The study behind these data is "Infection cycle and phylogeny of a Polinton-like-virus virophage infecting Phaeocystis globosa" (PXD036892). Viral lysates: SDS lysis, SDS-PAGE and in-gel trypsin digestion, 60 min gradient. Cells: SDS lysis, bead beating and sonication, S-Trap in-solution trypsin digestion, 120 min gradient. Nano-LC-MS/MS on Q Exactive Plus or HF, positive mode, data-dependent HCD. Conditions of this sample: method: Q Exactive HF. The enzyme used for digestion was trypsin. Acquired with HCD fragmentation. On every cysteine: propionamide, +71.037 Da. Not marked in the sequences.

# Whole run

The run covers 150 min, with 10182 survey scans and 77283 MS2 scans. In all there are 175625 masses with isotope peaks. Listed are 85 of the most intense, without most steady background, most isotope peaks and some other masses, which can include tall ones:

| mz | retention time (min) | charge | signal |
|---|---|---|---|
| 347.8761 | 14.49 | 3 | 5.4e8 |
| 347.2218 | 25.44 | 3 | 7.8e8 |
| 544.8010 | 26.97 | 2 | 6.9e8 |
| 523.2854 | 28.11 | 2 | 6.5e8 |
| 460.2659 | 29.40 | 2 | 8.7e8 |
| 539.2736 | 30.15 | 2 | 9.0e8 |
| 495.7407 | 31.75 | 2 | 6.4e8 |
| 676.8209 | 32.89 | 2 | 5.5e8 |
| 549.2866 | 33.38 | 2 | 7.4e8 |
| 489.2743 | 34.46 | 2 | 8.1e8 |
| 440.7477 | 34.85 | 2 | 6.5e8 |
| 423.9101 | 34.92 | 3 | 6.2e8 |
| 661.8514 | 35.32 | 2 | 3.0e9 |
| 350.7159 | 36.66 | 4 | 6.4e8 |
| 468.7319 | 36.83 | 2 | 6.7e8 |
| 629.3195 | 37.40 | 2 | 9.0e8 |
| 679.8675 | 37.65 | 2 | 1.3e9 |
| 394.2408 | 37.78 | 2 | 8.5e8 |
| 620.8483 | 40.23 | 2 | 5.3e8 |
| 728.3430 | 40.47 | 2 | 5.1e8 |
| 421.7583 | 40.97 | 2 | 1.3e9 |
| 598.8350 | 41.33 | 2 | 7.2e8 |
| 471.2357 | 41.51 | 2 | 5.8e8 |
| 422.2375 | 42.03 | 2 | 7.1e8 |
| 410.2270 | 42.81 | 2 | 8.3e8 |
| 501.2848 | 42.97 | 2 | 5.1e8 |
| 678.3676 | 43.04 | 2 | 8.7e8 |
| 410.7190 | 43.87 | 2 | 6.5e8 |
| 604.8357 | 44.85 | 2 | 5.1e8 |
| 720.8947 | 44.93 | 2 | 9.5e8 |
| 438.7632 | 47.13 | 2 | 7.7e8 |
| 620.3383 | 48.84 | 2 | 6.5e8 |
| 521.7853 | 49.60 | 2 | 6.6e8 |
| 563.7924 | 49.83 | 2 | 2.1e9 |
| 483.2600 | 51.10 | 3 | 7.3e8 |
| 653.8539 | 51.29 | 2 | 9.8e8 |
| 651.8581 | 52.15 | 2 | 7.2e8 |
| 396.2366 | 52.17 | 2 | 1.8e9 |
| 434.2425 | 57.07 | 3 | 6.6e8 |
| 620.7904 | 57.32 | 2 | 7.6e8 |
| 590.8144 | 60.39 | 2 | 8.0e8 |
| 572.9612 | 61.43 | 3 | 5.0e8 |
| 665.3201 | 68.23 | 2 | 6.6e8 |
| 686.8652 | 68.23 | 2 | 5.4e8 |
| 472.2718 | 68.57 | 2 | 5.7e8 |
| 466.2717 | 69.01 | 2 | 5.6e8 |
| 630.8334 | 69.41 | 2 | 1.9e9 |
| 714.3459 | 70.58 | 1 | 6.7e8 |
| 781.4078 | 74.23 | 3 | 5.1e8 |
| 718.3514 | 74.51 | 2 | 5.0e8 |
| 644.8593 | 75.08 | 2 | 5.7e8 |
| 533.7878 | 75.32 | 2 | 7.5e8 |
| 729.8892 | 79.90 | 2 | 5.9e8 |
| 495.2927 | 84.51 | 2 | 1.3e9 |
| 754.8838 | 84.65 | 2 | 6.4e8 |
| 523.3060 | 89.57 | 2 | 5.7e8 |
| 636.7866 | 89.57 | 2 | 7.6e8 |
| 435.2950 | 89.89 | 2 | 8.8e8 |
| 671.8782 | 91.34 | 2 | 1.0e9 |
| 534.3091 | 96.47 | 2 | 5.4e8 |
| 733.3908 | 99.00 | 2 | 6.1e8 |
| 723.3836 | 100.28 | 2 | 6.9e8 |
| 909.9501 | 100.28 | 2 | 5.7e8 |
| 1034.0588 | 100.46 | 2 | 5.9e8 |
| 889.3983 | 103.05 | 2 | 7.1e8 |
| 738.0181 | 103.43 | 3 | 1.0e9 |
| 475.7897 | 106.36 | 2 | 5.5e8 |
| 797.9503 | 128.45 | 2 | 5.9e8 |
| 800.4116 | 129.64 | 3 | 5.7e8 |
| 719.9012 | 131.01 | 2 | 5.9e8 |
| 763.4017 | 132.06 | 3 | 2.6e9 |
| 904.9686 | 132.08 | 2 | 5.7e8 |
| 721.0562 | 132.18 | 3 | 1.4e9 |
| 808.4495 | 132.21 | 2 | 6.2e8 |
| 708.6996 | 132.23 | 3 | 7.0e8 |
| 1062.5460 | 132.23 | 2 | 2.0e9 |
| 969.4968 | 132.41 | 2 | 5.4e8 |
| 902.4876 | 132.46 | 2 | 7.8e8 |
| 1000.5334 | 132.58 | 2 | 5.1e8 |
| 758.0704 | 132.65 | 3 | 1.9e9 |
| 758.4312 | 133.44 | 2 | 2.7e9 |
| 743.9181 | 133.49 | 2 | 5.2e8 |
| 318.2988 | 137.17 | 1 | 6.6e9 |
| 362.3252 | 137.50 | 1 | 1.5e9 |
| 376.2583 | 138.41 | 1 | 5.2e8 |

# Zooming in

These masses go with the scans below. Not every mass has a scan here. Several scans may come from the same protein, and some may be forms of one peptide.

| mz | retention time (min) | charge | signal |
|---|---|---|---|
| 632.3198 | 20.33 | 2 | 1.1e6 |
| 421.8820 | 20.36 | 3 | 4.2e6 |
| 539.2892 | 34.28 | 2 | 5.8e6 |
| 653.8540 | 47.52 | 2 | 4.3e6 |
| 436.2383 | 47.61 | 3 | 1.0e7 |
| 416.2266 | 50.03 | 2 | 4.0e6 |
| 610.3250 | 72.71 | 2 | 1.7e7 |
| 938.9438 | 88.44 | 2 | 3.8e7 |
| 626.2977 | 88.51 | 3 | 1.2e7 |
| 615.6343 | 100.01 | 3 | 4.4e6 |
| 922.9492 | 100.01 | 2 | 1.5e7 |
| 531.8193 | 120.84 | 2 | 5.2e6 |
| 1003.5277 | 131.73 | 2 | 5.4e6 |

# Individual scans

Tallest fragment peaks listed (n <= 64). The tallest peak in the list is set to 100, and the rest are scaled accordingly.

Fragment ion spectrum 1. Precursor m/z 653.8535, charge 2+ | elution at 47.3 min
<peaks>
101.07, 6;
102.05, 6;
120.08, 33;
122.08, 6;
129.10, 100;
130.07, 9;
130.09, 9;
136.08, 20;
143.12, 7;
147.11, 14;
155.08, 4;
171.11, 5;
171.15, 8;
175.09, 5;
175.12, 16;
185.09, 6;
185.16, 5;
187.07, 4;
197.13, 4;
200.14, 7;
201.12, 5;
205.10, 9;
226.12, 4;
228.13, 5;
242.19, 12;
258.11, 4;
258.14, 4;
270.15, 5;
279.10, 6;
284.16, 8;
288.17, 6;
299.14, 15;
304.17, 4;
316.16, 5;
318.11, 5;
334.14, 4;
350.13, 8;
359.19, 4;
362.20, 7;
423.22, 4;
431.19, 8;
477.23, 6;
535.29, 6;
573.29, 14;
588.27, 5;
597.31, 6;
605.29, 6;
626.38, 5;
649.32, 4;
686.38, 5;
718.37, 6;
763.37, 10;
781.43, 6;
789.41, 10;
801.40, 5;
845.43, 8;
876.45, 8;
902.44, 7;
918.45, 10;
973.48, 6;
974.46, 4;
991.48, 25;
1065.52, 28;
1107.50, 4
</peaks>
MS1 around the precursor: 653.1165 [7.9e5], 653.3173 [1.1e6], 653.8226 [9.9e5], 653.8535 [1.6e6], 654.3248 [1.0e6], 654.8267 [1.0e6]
Peak assignments:
y1 +K: 147.11
y3 +SQ: 362.20
y4 +D: 477.23
y5 +Q: 605.29
y6 +L: 718.37
y7 +A: 789.41
y8 +E: 918.45
y9 +F: 1065.52
y10^2 +K: 597.31
b2 +LK: 242.19
y1-H2O: 129.10
y1-NH3: 130.09
y2-NH3: 258.14
imm(Q): 101.07
imm(E): 102.05
imm(F): 120.08
Shortlist:
1. LKFEALQDSQK	almost certain, 99%
Source protein: Ycf80 (ycf80, R9ZTZ5, Phaeocystis globosa)

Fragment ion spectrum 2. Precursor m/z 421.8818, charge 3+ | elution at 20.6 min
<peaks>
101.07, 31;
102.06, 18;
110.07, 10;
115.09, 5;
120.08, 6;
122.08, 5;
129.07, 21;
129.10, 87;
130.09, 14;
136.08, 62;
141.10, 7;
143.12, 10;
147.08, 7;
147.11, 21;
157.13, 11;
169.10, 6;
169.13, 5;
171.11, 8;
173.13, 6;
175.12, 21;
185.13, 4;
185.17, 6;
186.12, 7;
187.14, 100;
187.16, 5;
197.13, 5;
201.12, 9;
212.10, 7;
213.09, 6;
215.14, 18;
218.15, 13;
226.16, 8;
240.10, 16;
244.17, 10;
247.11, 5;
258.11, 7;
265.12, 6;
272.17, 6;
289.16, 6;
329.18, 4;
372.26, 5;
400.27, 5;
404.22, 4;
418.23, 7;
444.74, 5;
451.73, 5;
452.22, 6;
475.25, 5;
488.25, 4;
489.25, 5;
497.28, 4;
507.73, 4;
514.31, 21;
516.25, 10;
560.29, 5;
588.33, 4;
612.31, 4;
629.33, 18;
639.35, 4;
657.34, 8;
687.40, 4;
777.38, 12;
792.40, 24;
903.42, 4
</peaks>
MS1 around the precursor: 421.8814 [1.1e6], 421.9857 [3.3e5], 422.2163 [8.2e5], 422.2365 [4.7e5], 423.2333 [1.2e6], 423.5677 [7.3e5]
Peak assignments:
y1 +K: 147.11
y2 +P: 244.17
y3 +R: 400.27
y4 +N: 514.31
y5 +D: 629.33
y6 +Y: 792.40
b2 +TL: 215.14
y1-H2O: 129.10
y1-NH3: 130.09
y2-H2O: 226.16
y4-NH3: 497.28
y5-NH3: 612.31
y7-NH3: 903.42
y7-H2O^2: 451.73
y7-NH3^2: 452.22
y8-H2O^2: 516.25
b2-H2O: 197.13
a2: 187.14
EQ-H2O internal: 240.10
EQ internal: 258.11
imm(Q): 101.07
imm(E): 102.06
imm(Y): 136.08
Shortlist:
1. TLEQYDNRPK	almost certain, 99%
Source protein: Ycf80 (ycf80, R9ZTZ5, Phaeocystis globosa)

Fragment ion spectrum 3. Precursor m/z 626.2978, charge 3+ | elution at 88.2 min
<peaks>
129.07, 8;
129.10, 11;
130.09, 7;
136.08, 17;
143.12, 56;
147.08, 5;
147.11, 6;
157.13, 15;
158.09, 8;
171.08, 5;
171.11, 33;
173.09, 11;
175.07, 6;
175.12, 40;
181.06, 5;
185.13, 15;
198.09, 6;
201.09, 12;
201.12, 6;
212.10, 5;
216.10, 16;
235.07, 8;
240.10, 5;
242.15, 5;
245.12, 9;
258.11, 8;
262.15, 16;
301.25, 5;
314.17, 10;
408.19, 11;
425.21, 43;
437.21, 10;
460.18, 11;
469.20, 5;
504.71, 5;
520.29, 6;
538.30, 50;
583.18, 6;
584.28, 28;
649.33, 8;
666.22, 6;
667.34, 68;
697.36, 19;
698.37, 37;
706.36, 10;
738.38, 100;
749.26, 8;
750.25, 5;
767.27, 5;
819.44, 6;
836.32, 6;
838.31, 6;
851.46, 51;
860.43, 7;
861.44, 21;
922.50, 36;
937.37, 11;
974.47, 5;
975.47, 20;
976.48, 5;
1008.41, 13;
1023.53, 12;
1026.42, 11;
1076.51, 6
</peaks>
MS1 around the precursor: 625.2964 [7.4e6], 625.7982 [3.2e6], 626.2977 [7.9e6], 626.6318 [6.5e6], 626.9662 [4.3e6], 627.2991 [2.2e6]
Peak assignments:
y1 +R: 175.12
y2 +S: 262.15
y3 +Y: 425.21
y4 +L: 538.30
y5 +E: 667.34
y6 +A: 738.38
y7 +I: 851.46
y8 +A: 922.50
b2 +AV: 171.11
b3 +A: 242.15
b10: 1026.42
y1-NH3: 158.09
y2-NH3: 245.12
y3-NH3: 408.19
y4-H2O: 520.29
y5-H2O: 649.33
b8-H2O: 836.32
b9-H2O: 937.37
b10-H2O: 1008.41
a2: 143.12
AI-CO internal: 157.13
TA internal: 173.09
AI internal: 185.13
NT-H2O internal: 198.09
AE internal: 201.09
NT internal: 216.10
AM[Dioxidation] internal: 235.07
IAE internal: 314.17
imm(Y): 136.08
Shortlist:
1. AVAM[Dioxidation]M[Oxidation]SNTTAIAELYSR	highly likely, 85%
Source protein: Tubulin/FtsZ 2-layer sandwich domain-containing protein (PANT1444_LOCUS2142, A0A7S0HDG0, Phaeocystis antarctica)

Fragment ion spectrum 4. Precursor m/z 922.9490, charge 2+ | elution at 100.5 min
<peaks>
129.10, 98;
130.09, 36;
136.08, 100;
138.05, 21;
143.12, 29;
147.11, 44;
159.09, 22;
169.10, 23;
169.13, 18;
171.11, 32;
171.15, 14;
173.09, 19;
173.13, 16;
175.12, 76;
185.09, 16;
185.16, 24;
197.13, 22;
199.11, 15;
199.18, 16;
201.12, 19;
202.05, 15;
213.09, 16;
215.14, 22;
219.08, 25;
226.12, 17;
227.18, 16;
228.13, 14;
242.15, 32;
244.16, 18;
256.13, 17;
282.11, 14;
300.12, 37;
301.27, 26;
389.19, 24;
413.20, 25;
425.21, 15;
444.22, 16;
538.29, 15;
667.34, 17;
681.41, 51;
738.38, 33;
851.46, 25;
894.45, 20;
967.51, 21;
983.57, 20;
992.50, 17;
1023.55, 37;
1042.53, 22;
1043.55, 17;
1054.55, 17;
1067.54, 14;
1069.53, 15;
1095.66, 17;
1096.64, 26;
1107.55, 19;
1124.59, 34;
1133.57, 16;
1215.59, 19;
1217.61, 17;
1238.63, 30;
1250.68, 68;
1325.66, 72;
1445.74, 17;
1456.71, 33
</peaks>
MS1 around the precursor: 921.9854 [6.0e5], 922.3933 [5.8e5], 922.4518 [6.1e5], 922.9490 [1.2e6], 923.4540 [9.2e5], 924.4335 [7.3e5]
Relative to scan 3, this peptide measures about 31.99 Da lighter. Shared peaks include that scan's b2, b3, y1, y3, y4, y5, y6 and y7.
Peak assignments:
y1 +R: 175.12
y3 +YS: 425.21
y4 +L: 538.29
y5 +E: 667.34
y6 +A: 738.38
y7 +I: 851.46
y9 +TA: 1023.55
y10 +T: 1124.59
y11 +N: 1238.63
y12 +S: 1325.66
y13 +M: 1456.71
b2 +AV: 171.11
b3 +A: 242.15
b4 +M[Oxidation]: 389.19
y10-NH3: 1107.55
a2: 143.12
imm(Y): 136.08
Shortlist:
1. AVAM[Oxidation]MSNTTAIAELYSR	almost certain, 98%
Source protein: Tubulin/FtsZ 2-layer sandwich domain-containing protein (PANT1444_LOCUS2142, A0A7S0HDG0, Phaeocystis antarctica)

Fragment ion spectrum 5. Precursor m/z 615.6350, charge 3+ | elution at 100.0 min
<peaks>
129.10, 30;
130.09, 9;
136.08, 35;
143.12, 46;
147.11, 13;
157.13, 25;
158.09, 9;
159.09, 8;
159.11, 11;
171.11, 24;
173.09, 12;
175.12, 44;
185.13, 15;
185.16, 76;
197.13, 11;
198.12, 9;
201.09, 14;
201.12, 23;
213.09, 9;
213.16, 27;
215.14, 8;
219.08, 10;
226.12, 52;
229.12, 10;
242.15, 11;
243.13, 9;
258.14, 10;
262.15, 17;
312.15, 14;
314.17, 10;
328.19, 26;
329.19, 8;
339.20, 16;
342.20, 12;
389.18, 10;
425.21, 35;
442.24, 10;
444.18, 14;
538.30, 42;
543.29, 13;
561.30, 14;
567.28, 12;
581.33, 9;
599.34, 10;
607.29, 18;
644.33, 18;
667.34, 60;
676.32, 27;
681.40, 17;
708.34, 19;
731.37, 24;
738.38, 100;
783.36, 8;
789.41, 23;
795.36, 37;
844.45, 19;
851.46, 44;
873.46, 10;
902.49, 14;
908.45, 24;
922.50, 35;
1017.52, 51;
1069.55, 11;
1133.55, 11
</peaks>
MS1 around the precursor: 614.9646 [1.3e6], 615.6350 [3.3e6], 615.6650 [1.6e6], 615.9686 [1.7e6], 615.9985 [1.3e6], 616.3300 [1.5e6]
The same neutral mass as scan 4, in a different charge state and at about the same time. The peaks in common include that scan's b3, b4, y1, y3, y4, y5, y6 and y7.
Peak assignments:
y1 +R: 175.12
y2 +S: 262.15
y3 +Y: 425.21
y4 +L: 538.30
y5 +E: 667.34
y6 +A: 738.38
y7 +I: 851.46
y8 +A: 922.50
b2 +AV: 171.11
b3 +A: 242.15
b4 +M[Oxidation]: 389.18
y1-NH3: 158.09
a2: 143.12
IAE internal: 314.17
imm(Y): 136.08
Shortlist:
1. AVAM[Oxidation]MSNTTAIAELYSR	highly likely, 90%
2. AVAMM[Oxidation]SNTTAIAELYSR	less likely, 10%
The peaks do not settle the modification site.
Source protein: Tubulin/FtsZ 2-layer sandwich domain-containing protein (PANT1444_LOCUS2142, A0A7S0HDG0, Phaeocystis antarctica)

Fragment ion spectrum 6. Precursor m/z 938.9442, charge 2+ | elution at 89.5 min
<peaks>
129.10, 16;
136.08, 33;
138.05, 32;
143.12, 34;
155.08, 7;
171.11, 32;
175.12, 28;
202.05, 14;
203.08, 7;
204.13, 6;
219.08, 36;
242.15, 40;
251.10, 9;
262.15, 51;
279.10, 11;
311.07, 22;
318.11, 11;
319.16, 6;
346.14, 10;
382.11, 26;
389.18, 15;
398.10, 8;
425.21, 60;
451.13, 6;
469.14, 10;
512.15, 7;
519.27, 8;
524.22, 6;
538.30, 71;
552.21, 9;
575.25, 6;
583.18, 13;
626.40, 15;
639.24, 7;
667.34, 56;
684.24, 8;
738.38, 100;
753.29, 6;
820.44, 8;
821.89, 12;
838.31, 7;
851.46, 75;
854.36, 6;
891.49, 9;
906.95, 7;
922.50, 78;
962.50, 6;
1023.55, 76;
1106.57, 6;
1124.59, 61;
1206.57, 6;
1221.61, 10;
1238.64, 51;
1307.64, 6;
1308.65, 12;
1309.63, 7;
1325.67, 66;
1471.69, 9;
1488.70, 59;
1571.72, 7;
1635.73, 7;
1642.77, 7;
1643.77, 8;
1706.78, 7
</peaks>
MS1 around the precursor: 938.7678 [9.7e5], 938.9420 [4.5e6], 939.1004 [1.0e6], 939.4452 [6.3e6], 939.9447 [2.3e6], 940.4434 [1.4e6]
The same neutral mass as scan 3, in a different charge state. A modification may sit on another residue here, which would move the fragments between the two sites. Shared peaks include that scan's y1, y2, y3, y4, y5, y6, y7 and y8.
Peak assignments:
y1 +R: 175.12
y2 +S: 262.15
y3 +Y: 425.21
y4 +L: 538.30
y5 +E: 667.34
y6 +A: 738.38
y7 +I: 851.46
y8 +A: 922.50
y9 +T: 1023.55
y10 +T: 1124.59
y11 +N: 1238.64
y12 +S: 1325.67
y13 +M[Dioxidation]: 1488.70
y14 +M[Oxidation]: 1635.73
y15 +A: 1706.78
b2 +AV: 171.11
b3 +A: 242.15
b4 +M[Oxidation]: 389.18
b5 +M[Dioxidation]: 552.21
b6 +S: 639.24
b7 +N: 753.29
y11-NH3: 1221.61
y12-NH3: 1308.65
y15-CH4SO: 1642.77
b6-CH4SO: 575.25
a2: 143.12
a5: 524.22
AM[Oxidation] internal: 219.08
YS internal: 251.10
M[Oxidation]M[Dioxidation] internal: 311.07
AM[Oxidation]M[Dioxidation] internal: 382.11
M[Oxidation]M[Dioxidation]S internal: 398.10
AM[Oxidation]M[Dioxidation]S internal: 469.14
M[Oxidation]M[Dioxidation]SN internal: 512.15
imm(Y): 136.08
y15-CH4SO isotope: 1643.77
Shortlist:
1. AVAM[Oxidation]M[Dioxidation]SNTTAIAELYSR	highly likely, 90%
Source protein: Tubulin/FtsZ 2-layer sandwich domain-containing protein (PANT1444_LOCUS2142, A0A7S0HDG0, Phaeocystis antarctica)

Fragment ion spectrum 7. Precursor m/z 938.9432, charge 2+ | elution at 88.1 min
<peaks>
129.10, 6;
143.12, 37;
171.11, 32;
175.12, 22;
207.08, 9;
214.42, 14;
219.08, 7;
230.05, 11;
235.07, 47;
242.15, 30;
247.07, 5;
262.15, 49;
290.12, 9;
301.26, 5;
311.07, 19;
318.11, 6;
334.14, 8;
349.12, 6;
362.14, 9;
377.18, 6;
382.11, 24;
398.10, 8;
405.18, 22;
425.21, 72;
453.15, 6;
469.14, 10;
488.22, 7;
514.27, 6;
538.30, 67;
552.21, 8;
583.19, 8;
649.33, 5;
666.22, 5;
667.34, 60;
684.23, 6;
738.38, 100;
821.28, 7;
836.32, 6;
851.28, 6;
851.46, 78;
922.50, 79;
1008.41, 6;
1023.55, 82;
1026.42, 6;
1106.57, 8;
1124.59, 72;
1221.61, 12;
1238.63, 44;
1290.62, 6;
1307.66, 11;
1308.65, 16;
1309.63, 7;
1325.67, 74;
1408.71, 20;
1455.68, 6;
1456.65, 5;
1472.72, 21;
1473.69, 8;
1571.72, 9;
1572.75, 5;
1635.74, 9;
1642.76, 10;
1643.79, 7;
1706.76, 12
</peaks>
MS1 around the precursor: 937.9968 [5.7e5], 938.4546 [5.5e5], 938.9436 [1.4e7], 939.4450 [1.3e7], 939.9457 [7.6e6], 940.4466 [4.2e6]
The same neutral mass as scan 3, in a different charge state and at about the same time. Recurring here: scan 3's y1, y2, y3, y4, y5, y6, y7 and y8.
Peak assignments:
y1 +R: 175.12
y2 +S: 262.15
y3 +Y: 425.21
y4 +L: 538.30
y5 +E: 667.34
y6 +A: 738.38
y7 +I: 851.46
y8 +A: 922.50
y9 +T: 1023.55
y10 +T: 1124.59
y11 +N: 1238.63
y12 +S: 1325.67
y13 +M[Oxidation]: 1472.72
y14 +M[Dioxidation]: 1635.74
y15 +A: 1706.76
b2 +AV: 171.11
b3 +A: 242.15
b4 +M[Dioxidation]: 405.18
b5 +M[Oxidation]: 552.21
b10: 1026.42
y5-H2O: 649.33
y11-NH3: 1221.61
y12-H2O: 1307.66
y12-NH3: 1308.65
y13-CH4SO: 1408.71
y13-NH3: 1455.68
b5-CH4SO: 488.22
b8-H2O: 836.32
b10-H2O: 1008.41
a2: 143.12
a4: 377.18
AM[Dioxidation]-CO internal: 207.08
AM[Dioxidation] internal: 235.07
M[Dioxidation]M[Oxidation] internal: 311.07
VAM[Dioxidation] internal: 334.14
M[Oxidation]SN internal: 349.12
AM[Dioxidation]M[Oxidation] internal: 382.11
M[Dioxidation]M[Oxidation]S internal: 398.10
AM[Dioxidation]M[Oxidation]S internal: 469.14
Shortlist:
1. AVAM[Dioxidation]M[Oxidation]SNTTAIAELYSR	highly likely, 90%
Source protein: Tubulin/FtsZ 2-layer sandwich domain-containing protein (PANT1444_LOCUS2142, A0A7S0HDG0, Phaeocystis antarctica)

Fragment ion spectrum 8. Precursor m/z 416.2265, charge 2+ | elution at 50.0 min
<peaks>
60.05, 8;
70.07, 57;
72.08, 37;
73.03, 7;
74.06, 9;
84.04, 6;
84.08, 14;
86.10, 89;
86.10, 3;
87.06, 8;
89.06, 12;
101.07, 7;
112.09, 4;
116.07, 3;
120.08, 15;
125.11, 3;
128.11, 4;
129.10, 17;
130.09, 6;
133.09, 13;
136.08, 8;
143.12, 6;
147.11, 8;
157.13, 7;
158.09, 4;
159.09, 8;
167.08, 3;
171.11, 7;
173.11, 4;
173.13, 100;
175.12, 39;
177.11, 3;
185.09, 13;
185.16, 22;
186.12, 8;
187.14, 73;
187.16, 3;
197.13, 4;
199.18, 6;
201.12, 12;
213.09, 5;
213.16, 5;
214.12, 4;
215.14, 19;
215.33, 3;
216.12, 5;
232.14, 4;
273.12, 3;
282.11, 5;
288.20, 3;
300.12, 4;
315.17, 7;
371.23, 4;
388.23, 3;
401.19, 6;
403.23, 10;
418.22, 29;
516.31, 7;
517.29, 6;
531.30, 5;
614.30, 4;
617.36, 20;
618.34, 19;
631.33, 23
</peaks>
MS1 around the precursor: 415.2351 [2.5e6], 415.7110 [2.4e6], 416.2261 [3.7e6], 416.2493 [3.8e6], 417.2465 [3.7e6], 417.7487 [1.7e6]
Peak assignments:
y1 +R: 175.12
y2 +G: 232.14
y3 +W: 418.22
y4 +V: 517.29
y5 +N: 631.33
b2 +SI: 201.12
b3 +N: 315.17
y1-NH3: 158.09
y3-NH3: 401.19
y5-NH3: 614.30
a1: 60.05
a2: 173.13
NV-CO internal: 186.12
NV internal: 214.12
imm(V): 72.08
imm(L/I): 86.10
imm(N): 87.06
imm(R-NH3): 112.09
imm(W): 159.09
Shortlist:
1. SINVWGR	almost certain, 98%
Source protein: Ycf80 (ycf80, R9ZTZ5, Phaeocystis globosa)

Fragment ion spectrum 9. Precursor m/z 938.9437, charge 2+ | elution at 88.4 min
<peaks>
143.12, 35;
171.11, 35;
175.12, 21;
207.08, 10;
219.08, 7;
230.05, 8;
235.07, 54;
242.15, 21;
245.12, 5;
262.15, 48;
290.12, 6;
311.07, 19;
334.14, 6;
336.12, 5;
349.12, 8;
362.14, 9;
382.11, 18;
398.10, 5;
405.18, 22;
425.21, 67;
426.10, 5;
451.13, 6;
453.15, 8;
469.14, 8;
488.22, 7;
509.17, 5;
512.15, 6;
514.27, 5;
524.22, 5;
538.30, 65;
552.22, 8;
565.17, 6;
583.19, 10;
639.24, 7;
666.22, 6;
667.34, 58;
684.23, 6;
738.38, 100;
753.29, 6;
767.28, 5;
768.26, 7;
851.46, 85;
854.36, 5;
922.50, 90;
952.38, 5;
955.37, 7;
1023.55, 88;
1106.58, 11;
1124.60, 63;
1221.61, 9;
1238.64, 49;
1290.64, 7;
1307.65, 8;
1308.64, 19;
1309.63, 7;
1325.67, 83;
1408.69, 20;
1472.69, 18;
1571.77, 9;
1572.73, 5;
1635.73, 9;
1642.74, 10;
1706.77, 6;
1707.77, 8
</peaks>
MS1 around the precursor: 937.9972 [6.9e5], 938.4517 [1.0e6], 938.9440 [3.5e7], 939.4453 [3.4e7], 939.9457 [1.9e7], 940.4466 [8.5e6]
Same precursor as scan 6. A modification may sit on another residue here, which would move the fragments between the two sites. Shared peaks include that scan's y7, y8, y9, y10, y11, y12, y14 and y15.
Peak assignments:
y1 +R: 175.12
y2 +S: 262.15
y3 +Y: 425.21
y4 +L: 538.30
y5 +E: 667.34
y6 +A: 738.38
y7 +I: 851.46
y8 +A: 922.50
y9 +T: 1023.55
y10 +T: 1124.60
y11 +N: 1238.64
y12 +S: 1325.67
y13 +M[Oxidation]: 1472.69
y14 +M[Dioxidation]: 1635.73
y15 +A: 1706.77
b2 +AV: 171.11
b3 +A: 242.15
b4 +M[Dioxidation]: 405.18
b5 +M[Oxidation]: 552.22
b6 +S: 639.24
b7 +N: 753.29
y2-NH3: 245.12
y10-H2O: 1106.58
y11-NH3: 1221.61
y12-H2O: 1307.65
y12-NH3: 1308.64
b5-CH4SO: 488.22
a2: 143.12
a5: 524.22
AM[Dioxidation]-CO internal: 207.08
AM[Dioxidation] internal: 235.07
M[Dioxidation]M[Oxidation] internal: 311.07
VAM[Dioxidation] internal: 334.14
M[Oxidation]SN internal: 349.12
AM[Dioxidation]M[Oxidation] internal: 382.11
M[Dioxidation]M[Oxidation]S internal: 398.10
AM[Dioxidation]M[Oxidation]S internal: 469.14
M[Dioxidation]M[Oxidation]SN internal: 512.15
y15 isotope: 1707.77
Shortlist:
1. AVAM[Dioxidation]M[Oxidation]SNTTAIAELYSR	highly likely, 90%
Source protein: Tubulin/FtsZ 2-layer sandwich domain-containing protein (PANT1444_LOCUS2142, A0A7S0HDG0, Phaeocystis antarctica)

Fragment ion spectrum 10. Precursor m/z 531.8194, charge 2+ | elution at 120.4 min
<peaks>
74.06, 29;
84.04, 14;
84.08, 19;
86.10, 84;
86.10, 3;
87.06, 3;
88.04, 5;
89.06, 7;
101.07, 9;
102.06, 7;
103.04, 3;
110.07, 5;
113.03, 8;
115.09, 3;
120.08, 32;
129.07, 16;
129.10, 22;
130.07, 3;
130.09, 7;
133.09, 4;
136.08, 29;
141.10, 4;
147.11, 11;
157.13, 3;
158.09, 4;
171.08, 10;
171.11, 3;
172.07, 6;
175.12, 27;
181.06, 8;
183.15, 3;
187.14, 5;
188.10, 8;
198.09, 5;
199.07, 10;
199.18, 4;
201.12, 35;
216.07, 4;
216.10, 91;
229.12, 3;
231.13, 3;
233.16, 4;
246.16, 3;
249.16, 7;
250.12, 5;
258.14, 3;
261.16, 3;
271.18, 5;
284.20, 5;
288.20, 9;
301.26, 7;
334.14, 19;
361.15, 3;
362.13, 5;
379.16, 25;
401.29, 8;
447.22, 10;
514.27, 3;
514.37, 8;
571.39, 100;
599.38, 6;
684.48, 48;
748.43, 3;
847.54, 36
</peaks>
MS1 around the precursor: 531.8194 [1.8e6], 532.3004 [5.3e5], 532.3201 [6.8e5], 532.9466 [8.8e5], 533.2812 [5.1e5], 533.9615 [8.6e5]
Peak assignments:
y1 +R: 175.12
y2 +L: 288.20
y3 +I: 401.29
y4 +L: 514.37
y5 +G: 571.39
y6 +L: 684.48
y7 +Y: 847.54
b2 +TN: 216.10
b3 +Y: 379.16
y1-NH3: 158.09
y2-NH3: 271.18
b2-H2O: 198.09
b2-NH3: 199.07
b3-H2O: 361.15
b3-NH3: 362.13
a1: 74.06
a2: 188.10
LG internal: 171.11
LGL internal: 284.20
imm(L/I): 86.10
imm(N): 87.06
imm(Y): 136.08
Shortlist:
1. TNYLGLILR	almost certain, 99%
Source protein: Ycf80 (ycf80, R9ZTZ5, Phaeocystis globosa)

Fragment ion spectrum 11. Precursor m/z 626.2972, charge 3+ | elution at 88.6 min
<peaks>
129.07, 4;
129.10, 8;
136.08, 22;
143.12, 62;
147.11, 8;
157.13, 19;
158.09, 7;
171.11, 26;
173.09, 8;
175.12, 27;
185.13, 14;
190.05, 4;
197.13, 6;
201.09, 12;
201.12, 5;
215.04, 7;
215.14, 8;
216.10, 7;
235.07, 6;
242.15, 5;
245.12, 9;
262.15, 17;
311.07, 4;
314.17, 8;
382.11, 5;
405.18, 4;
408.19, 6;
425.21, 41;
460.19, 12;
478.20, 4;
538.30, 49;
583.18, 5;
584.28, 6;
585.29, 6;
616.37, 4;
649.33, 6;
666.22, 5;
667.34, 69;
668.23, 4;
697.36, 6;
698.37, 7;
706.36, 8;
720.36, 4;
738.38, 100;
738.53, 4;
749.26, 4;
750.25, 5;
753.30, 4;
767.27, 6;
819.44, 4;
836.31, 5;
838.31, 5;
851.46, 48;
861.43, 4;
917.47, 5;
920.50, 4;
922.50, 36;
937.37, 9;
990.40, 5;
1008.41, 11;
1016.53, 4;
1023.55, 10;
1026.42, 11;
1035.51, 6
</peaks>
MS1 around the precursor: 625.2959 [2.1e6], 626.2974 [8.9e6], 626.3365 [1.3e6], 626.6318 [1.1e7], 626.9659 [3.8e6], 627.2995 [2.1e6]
Same precursor as scan 3 and at about the same time. The peaks in common include that scan's y1, y2, y3, y4, y5, y6, y7 and y8.
Peak assignments:
y1 +R: 175.12
y2 +S: 262.15
y3 +Y: 425.21
y4 +L: 538.30
y5 +E: 667.34
y6 +A: 738.38
y7 +I: 851.46
y8 +A: 922.50
y9 +T: 1023.55
b2 +AV: 171.11
b3 +A: 242.15
b4 +M[Dioxidation]: 405.18
b7 +M[Oxidation]SN: 753.30
b10 +TTA: 1026.42
y1-NH3: 158.09
y2-NH3: 245.12
y3-NH3: 408.19
y5-H2O: 649.33
y6-H2O: 720.36
b9-H2O: 937.37
b10-H2O: 1008.41
a2: 143.12
AI-CO internal: 157.13
TA internal: 173.09
AI internal: 185.13
AE internal: 201.09
NT internal: 216.10
AM[Dioxidation] internal: 235.07
M[Dioxidation]M[Oxidation] internal: 311.07
IAE internal: 314.17
AM[Dioxidation]M[Oxidation] internal: 382.11
imm(Y): 136.08
Shortlist:
1. AVAM[Dioxidation]M[Oxidation]SNTTAIAELYSR	highly likely, 90%
Source protein: Tubulin/FtsZ 2-layer sandwich domain-containing protein (PANT1444_LOCUS2142, A0A7S0HDG0, Phaeocystis antarctica)

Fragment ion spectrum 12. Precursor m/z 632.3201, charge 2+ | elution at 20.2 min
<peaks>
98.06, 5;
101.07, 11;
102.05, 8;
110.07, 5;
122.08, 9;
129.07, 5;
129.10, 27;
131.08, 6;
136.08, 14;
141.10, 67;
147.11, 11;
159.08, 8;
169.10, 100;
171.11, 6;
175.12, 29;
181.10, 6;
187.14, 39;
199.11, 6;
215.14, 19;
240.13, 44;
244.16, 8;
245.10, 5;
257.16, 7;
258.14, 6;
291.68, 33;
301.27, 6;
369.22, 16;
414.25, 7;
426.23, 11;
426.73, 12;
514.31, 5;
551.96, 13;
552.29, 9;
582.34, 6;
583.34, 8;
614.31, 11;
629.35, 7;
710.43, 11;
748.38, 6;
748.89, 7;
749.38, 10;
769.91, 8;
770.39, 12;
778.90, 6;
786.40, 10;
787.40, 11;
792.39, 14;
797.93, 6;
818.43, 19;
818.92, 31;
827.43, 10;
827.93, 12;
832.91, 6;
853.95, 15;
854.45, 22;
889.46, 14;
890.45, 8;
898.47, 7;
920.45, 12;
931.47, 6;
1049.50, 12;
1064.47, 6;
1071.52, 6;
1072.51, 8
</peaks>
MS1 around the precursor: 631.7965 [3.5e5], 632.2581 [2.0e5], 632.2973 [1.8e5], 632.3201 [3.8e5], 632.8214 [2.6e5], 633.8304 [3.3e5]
Same neutral mass as scan 2, at another charge and at about the same time. The peaks in common include scan 2's b2, y1, y2, y4, y5 and y6.
Peak assignments:
y1 +K: 147.11
y2 +P: 244.16
y4 +NR: 514.31
y5 +D: 629.35
y6 +Y: 792.39
y7 +Q: 920.45
y8 +E: 1049.50
b2 +TL: 215.14
y1-H2O: 129.10
a2: 187.14
imm(Q): 101.07
imm(E): 102.05
imm(Y): 136.08
Shortlist:
1. TLEQYDNRPK	almost certain, 99%
Source protein: Ycf80 (ycf80, R9ZTZ5, Phaeocystis globosa)

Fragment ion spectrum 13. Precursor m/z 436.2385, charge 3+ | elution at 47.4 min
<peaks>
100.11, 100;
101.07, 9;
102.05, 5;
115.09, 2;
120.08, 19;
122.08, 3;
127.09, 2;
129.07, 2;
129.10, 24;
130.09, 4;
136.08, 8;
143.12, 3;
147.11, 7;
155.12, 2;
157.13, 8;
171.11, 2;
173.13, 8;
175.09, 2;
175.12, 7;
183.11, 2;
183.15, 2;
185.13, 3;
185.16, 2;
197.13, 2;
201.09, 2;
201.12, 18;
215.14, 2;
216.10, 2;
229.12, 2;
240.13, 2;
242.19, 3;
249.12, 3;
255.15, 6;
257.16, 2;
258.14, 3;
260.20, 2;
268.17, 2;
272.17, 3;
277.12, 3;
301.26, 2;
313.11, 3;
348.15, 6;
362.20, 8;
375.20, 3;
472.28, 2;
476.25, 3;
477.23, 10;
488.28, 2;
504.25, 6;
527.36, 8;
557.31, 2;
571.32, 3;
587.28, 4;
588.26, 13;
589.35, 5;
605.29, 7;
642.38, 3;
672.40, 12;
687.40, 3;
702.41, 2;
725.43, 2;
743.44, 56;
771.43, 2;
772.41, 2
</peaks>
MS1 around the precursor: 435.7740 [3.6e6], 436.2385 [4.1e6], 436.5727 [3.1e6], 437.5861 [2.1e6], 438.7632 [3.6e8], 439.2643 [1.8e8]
The same neutral mass as scan 1, in a different charge state and at about the same time. Shared peaks include that scan's b2, y1, y3, y4 and y5.
Peak assignments:
y1 +K: 147.11
y3 +SQ: 362.20
y4 +D: 477.23
y5 +Q: 605.29
b2 +LK: 242.19
b6: 702.41
y1-H2O: 129.10
y1-NH3: 130.09
y2-H2O: 257.16
y2-NH3: 258.14
y5-H2O: 587.28
y5-NH3: 588.26
b5-H2O: 571.32
imm(Q): 101.07
imm(E): 102.05
imm(F): 120.08
Shortlist:
1. LKFEALQDSQK	almost certain, 99%
Source protein: Ycf80 (ycf80, R9ZTZ5, Phaeocystis globosa)

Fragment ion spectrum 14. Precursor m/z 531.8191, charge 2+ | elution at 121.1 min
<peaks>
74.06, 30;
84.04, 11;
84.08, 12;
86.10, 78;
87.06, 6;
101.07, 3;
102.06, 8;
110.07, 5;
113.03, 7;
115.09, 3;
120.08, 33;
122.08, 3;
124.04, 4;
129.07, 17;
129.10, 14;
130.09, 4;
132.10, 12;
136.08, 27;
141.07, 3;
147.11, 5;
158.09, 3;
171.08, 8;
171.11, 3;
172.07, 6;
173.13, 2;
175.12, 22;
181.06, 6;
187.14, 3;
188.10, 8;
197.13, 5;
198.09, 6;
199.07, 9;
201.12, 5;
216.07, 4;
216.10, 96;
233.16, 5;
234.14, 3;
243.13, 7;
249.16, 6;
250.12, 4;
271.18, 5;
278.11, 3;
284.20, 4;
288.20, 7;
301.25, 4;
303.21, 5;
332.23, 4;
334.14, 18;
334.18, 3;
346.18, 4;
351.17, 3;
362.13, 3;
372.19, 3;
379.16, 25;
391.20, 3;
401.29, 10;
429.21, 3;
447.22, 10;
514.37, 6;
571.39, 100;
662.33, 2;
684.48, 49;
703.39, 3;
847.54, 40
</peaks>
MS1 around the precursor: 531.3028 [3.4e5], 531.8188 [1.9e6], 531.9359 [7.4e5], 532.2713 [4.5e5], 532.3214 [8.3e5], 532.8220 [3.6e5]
The same precursor as scan 10. The peaks in common include that scan's b3, y1, y2, y3, y4, y5, y6 and y7.
Peak assignments:
y1 +R: 175.12
y2 +L: 288.20
y3 +I: 401.29
y4 +L: 514.37
y5 +G: 571.39
y6 +L: 684.48
y7 +Y: 847.54
b2 +TN: 216.10
b3 +Y: 379.16
y1-NH3: 158.09
y2-NH3: 271.18
b2-H2O: 198.09
b2-NH3: 199.07
b3-NH3: 362.13
a1: 74.06
a2: 188.10
a3: 351.17
LG internal: 171.11
NY-CO internal: 250.12
NY internal: 278.11
LGL internal: 284.20
YLG internal: 334.18
NYL internal: 391.20
imm(L/I): 86.10
imm(N): 87.06
imm(Y): 136.08
Shortlist:
1. TNYLGLILR	almost certain, 99%
Source protein: Ycf80 (ycf80, R9ZTZ5, Phaeocystis globosa)

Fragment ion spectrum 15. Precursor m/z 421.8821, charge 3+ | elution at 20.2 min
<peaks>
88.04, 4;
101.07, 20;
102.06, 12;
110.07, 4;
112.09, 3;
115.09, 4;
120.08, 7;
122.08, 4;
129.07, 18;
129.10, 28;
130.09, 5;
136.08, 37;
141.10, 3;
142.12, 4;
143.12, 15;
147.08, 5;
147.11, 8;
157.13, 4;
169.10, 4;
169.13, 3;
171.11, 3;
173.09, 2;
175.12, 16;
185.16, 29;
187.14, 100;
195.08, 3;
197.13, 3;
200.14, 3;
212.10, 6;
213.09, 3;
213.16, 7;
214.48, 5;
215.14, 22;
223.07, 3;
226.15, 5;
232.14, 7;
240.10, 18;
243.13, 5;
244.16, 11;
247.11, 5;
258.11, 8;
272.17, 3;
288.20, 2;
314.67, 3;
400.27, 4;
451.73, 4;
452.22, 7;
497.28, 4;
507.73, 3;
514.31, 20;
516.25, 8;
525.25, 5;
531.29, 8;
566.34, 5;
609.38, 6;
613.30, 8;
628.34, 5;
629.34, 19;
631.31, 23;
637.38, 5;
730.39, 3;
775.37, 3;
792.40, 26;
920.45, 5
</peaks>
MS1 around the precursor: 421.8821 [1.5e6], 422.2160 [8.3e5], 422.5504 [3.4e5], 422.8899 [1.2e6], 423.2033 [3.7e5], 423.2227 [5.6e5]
Same precursor as scan 2 and at about the same time. Shared peaks include scan 2's b2, y1, y2, y3, y4, y5 and y6.
Peak assignments:
y1 +K: 147.11
y2 +P: 244.16
y3 +R: 400.27
y4 +N: 514.31
y5 +D: 629.34
y6 +Y: 792.40
y7 +Q: 920.45
y8^2 +E: 525.25
b2 +TL: 215.14
y1-H2O: 129.10
y1-NH3: 130.09
y2-H2O: 226.15
y4-NH3: 497.28
y6-NH3: 775.37
y7-H2O^2: 451.73
y7-NH3^2: 452.22
y8-H2O^2: 516.25
b2-H2O: 197.13
a2: 187.14
EQ-H2O internal: 240.10
LE internal: 243.13
EQ internal: 258.11
imm(D): 88.04
imm(Q): 101.07
imm(E): 102.06
imm(R-NH3): 112.09
imm(Y): 136.08
Shortlist:
1. TLEQYDNRPK	almost certain, 99%
Source protein: Ycf80 (ycf80, R9ZTZ5, Phaeocystis globosa)

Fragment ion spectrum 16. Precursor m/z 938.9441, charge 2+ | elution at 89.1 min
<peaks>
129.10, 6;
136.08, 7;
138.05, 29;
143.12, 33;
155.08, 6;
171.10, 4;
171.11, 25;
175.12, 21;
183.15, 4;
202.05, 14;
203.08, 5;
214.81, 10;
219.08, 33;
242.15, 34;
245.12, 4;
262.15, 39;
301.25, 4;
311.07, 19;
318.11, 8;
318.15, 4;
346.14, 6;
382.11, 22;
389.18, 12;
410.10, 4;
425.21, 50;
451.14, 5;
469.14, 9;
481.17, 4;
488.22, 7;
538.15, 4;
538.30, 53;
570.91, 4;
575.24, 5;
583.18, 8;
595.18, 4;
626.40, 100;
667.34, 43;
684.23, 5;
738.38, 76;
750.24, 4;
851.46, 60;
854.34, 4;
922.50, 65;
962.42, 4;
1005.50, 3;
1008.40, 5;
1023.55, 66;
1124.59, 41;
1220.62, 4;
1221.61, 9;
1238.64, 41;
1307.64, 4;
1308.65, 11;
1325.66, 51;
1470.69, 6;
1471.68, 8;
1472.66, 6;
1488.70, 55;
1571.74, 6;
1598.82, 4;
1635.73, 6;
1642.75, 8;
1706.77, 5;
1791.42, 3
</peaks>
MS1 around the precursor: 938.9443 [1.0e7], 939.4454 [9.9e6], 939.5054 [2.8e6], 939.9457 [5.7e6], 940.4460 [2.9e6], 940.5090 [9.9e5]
The same precursor as scan 6 and at about the same time. Shared peaks include that scan's y8, y9, y10, y11, y12, y13, y14 and y15.
Peak assignments:
y1 +R: 175.12
y2 +S: 262.15
y3 +Y: 425.21
y4 +L: 538.30
y5 +E: 667.34
y6 +A: 738.38
y7 +I: 851.46
y8 +A: 922.50
y9 +T: 1023.55
y10 +T: 1124.59
y11 +N: 1238.64
y12 +S: 1325.66
y13 +M[Dioxidation]: 1488.70
y14 +M[Oxidation]: 1635.73
y15 +A: 1706.77
b2 +AV: 171.11
b3 +A: 242.15
b4 +M[Oxidation]: 389.18
b8: 854.34
y2-NH3: 245.12
y11-H2O: 1220.62
y11-NH3: 1221.61
y12-H2O: 1307.64
y12-NH3: 1308.65
y13-H2O: 1470.69
y13-NH3: 1471.68
y14-CH4SO: 1571.74
b5-CH4SO: 488.22
b6-CH4SO: 575.24
b10-CH4SO: 962.42
b10-H2O: 1008.40
a2: 143.12
AM[Oxidation] internal: 219.08
M[Oxidation]M[Dioxidation] internal: 311.07
VAM[Oxidation] internal: 318.15
AM[Oxidation]M[Dioxidation] internal: 382.11
AM[Oxidation]M[Dioxidation]S internal: 469.14
imm(Y): 136.08
Shortlist:
1. AVAM[Oxidation]M[Dioxidation]SNTTAIAELYSR	highly likely, 90%
Source protein: Tubulin/FtsZ 2-layer sandwich domain-containing protein (PANT1444_LOCUS2142, A0A7S0HDG0, Phaeocystis antarctica)

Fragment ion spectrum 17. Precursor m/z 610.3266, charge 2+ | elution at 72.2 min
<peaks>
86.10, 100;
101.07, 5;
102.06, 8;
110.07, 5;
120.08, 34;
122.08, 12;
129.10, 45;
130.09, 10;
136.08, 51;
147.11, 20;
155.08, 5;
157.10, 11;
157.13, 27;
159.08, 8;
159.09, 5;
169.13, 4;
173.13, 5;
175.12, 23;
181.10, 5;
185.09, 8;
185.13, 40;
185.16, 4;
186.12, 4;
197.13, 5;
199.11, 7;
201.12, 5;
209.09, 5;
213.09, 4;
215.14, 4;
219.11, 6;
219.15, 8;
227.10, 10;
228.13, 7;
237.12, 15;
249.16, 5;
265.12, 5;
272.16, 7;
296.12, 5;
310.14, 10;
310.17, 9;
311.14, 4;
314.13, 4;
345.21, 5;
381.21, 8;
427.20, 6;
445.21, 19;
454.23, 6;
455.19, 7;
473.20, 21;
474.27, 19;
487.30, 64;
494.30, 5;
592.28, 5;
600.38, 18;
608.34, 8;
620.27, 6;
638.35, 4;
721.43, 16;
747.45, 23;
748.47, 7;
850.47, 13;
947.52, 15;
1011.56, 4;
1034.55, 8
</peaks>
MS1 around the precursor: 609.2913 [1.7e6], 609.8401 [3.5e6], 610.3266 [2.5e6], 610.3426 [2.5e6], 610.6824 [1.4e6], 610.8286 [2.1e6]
Peak assignments:
y1 +R: 175.12
y4 +PSK: 487.30
y5 +I: 600.38
y6 +F: 747.45
y8 +TY: 1011.56
b2 +[Gln->pyro-Glu]-QP: 209.09
b3 +T: 310.14
b4 +Y: 473.20
b5 +F: 620.27
b4-H2O: 455.19
a2: 181.10
a4: 445.21
a5: 592.28
PS-CO internal: 157.10
PS internal: 185.09
PT internal: 199.11
TY-CO internal: 237.12
TY internal: 265.12
YF internal: 311.14
imm(L/I): 86.10
imm(Q): 101.07
imm(F): 120.08
imm(Y): 136.08
Shortlist:
1. [Gln->pyro-Glu]-QPTYFIPSKR	almost certain, 99%
Source protein: Ycf80 (ycf80, R9ZTZ5, Phaeocystis globosa)
Probably co-isolated: IASPELNIAYK (2+, m/z 609.84): y1 147.11, b2 185.13, b3 272.16, y3 381.21, y4 494.30, y5 608.34, y6 721.43, y7 850.47, y8 947.52, y9 1034.55

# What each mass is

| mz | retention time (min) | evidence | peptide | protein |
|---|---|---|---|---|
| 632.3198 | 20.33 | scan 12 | TLEQYDNRPK | ycf80 |
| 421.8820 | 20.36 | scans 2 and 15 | TLEQYDNRPK | ycf80 |
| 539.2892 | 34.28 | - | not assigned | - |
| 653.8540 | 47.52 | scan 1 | LKFEALQDSQK | ycf80 |
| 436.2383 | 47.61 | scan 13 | LKFEALQDSQK | ycf80 |
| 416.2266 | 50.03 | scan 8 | SINVWGR | ycf80 |
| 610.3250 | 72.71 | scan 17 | [Gln->pyro-Glu]-QPTYFIPSKR | ycf80 |
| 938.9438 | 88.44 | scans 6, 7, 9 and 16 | AVAM[Oxidation]M[Dioxidation]SNTTAIAELYSR | Tubulin/FtsZ 2-layer sandwich domain-containing protein (A0A7S0HDG0) |
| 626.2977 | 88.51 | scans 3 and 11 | AVAM[Dioxidation]M[Oxidation]SNTTAIAELYSR | Tubulin/FtsZ 2-layer sandwich domain-containing protein (A0A7S0HDG0) |
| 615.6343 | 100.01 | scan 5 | AVAM[Oxidation]MSNTTAIAELYSR (site uncertain) | Tubulin/FtsZ 2-layer sandwich domain-containing protein (A0A7S0HDG0) |
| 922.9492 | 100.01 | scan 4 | AVAM[Oxidation]MSNTTAIAELYSR | Tubulin/FtsZ 2-layer sandwich domain-containing protein (A0A7S0HDG0) |
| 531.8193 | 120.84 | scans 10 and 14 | TNYLGLILR | ycf80 |
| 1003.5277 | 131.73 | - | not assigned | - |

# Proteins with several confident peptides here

- Scans 1, 2, 8, 10, 12, 13, 14, 15 and 17: 5 peptides of Ycf80 (ycf80, R9ZTZ5, Phaeocystis globosa). These scans cover residues 349-359, 421-430, 434-443, 449-455 and 466-474 of its 478 residues.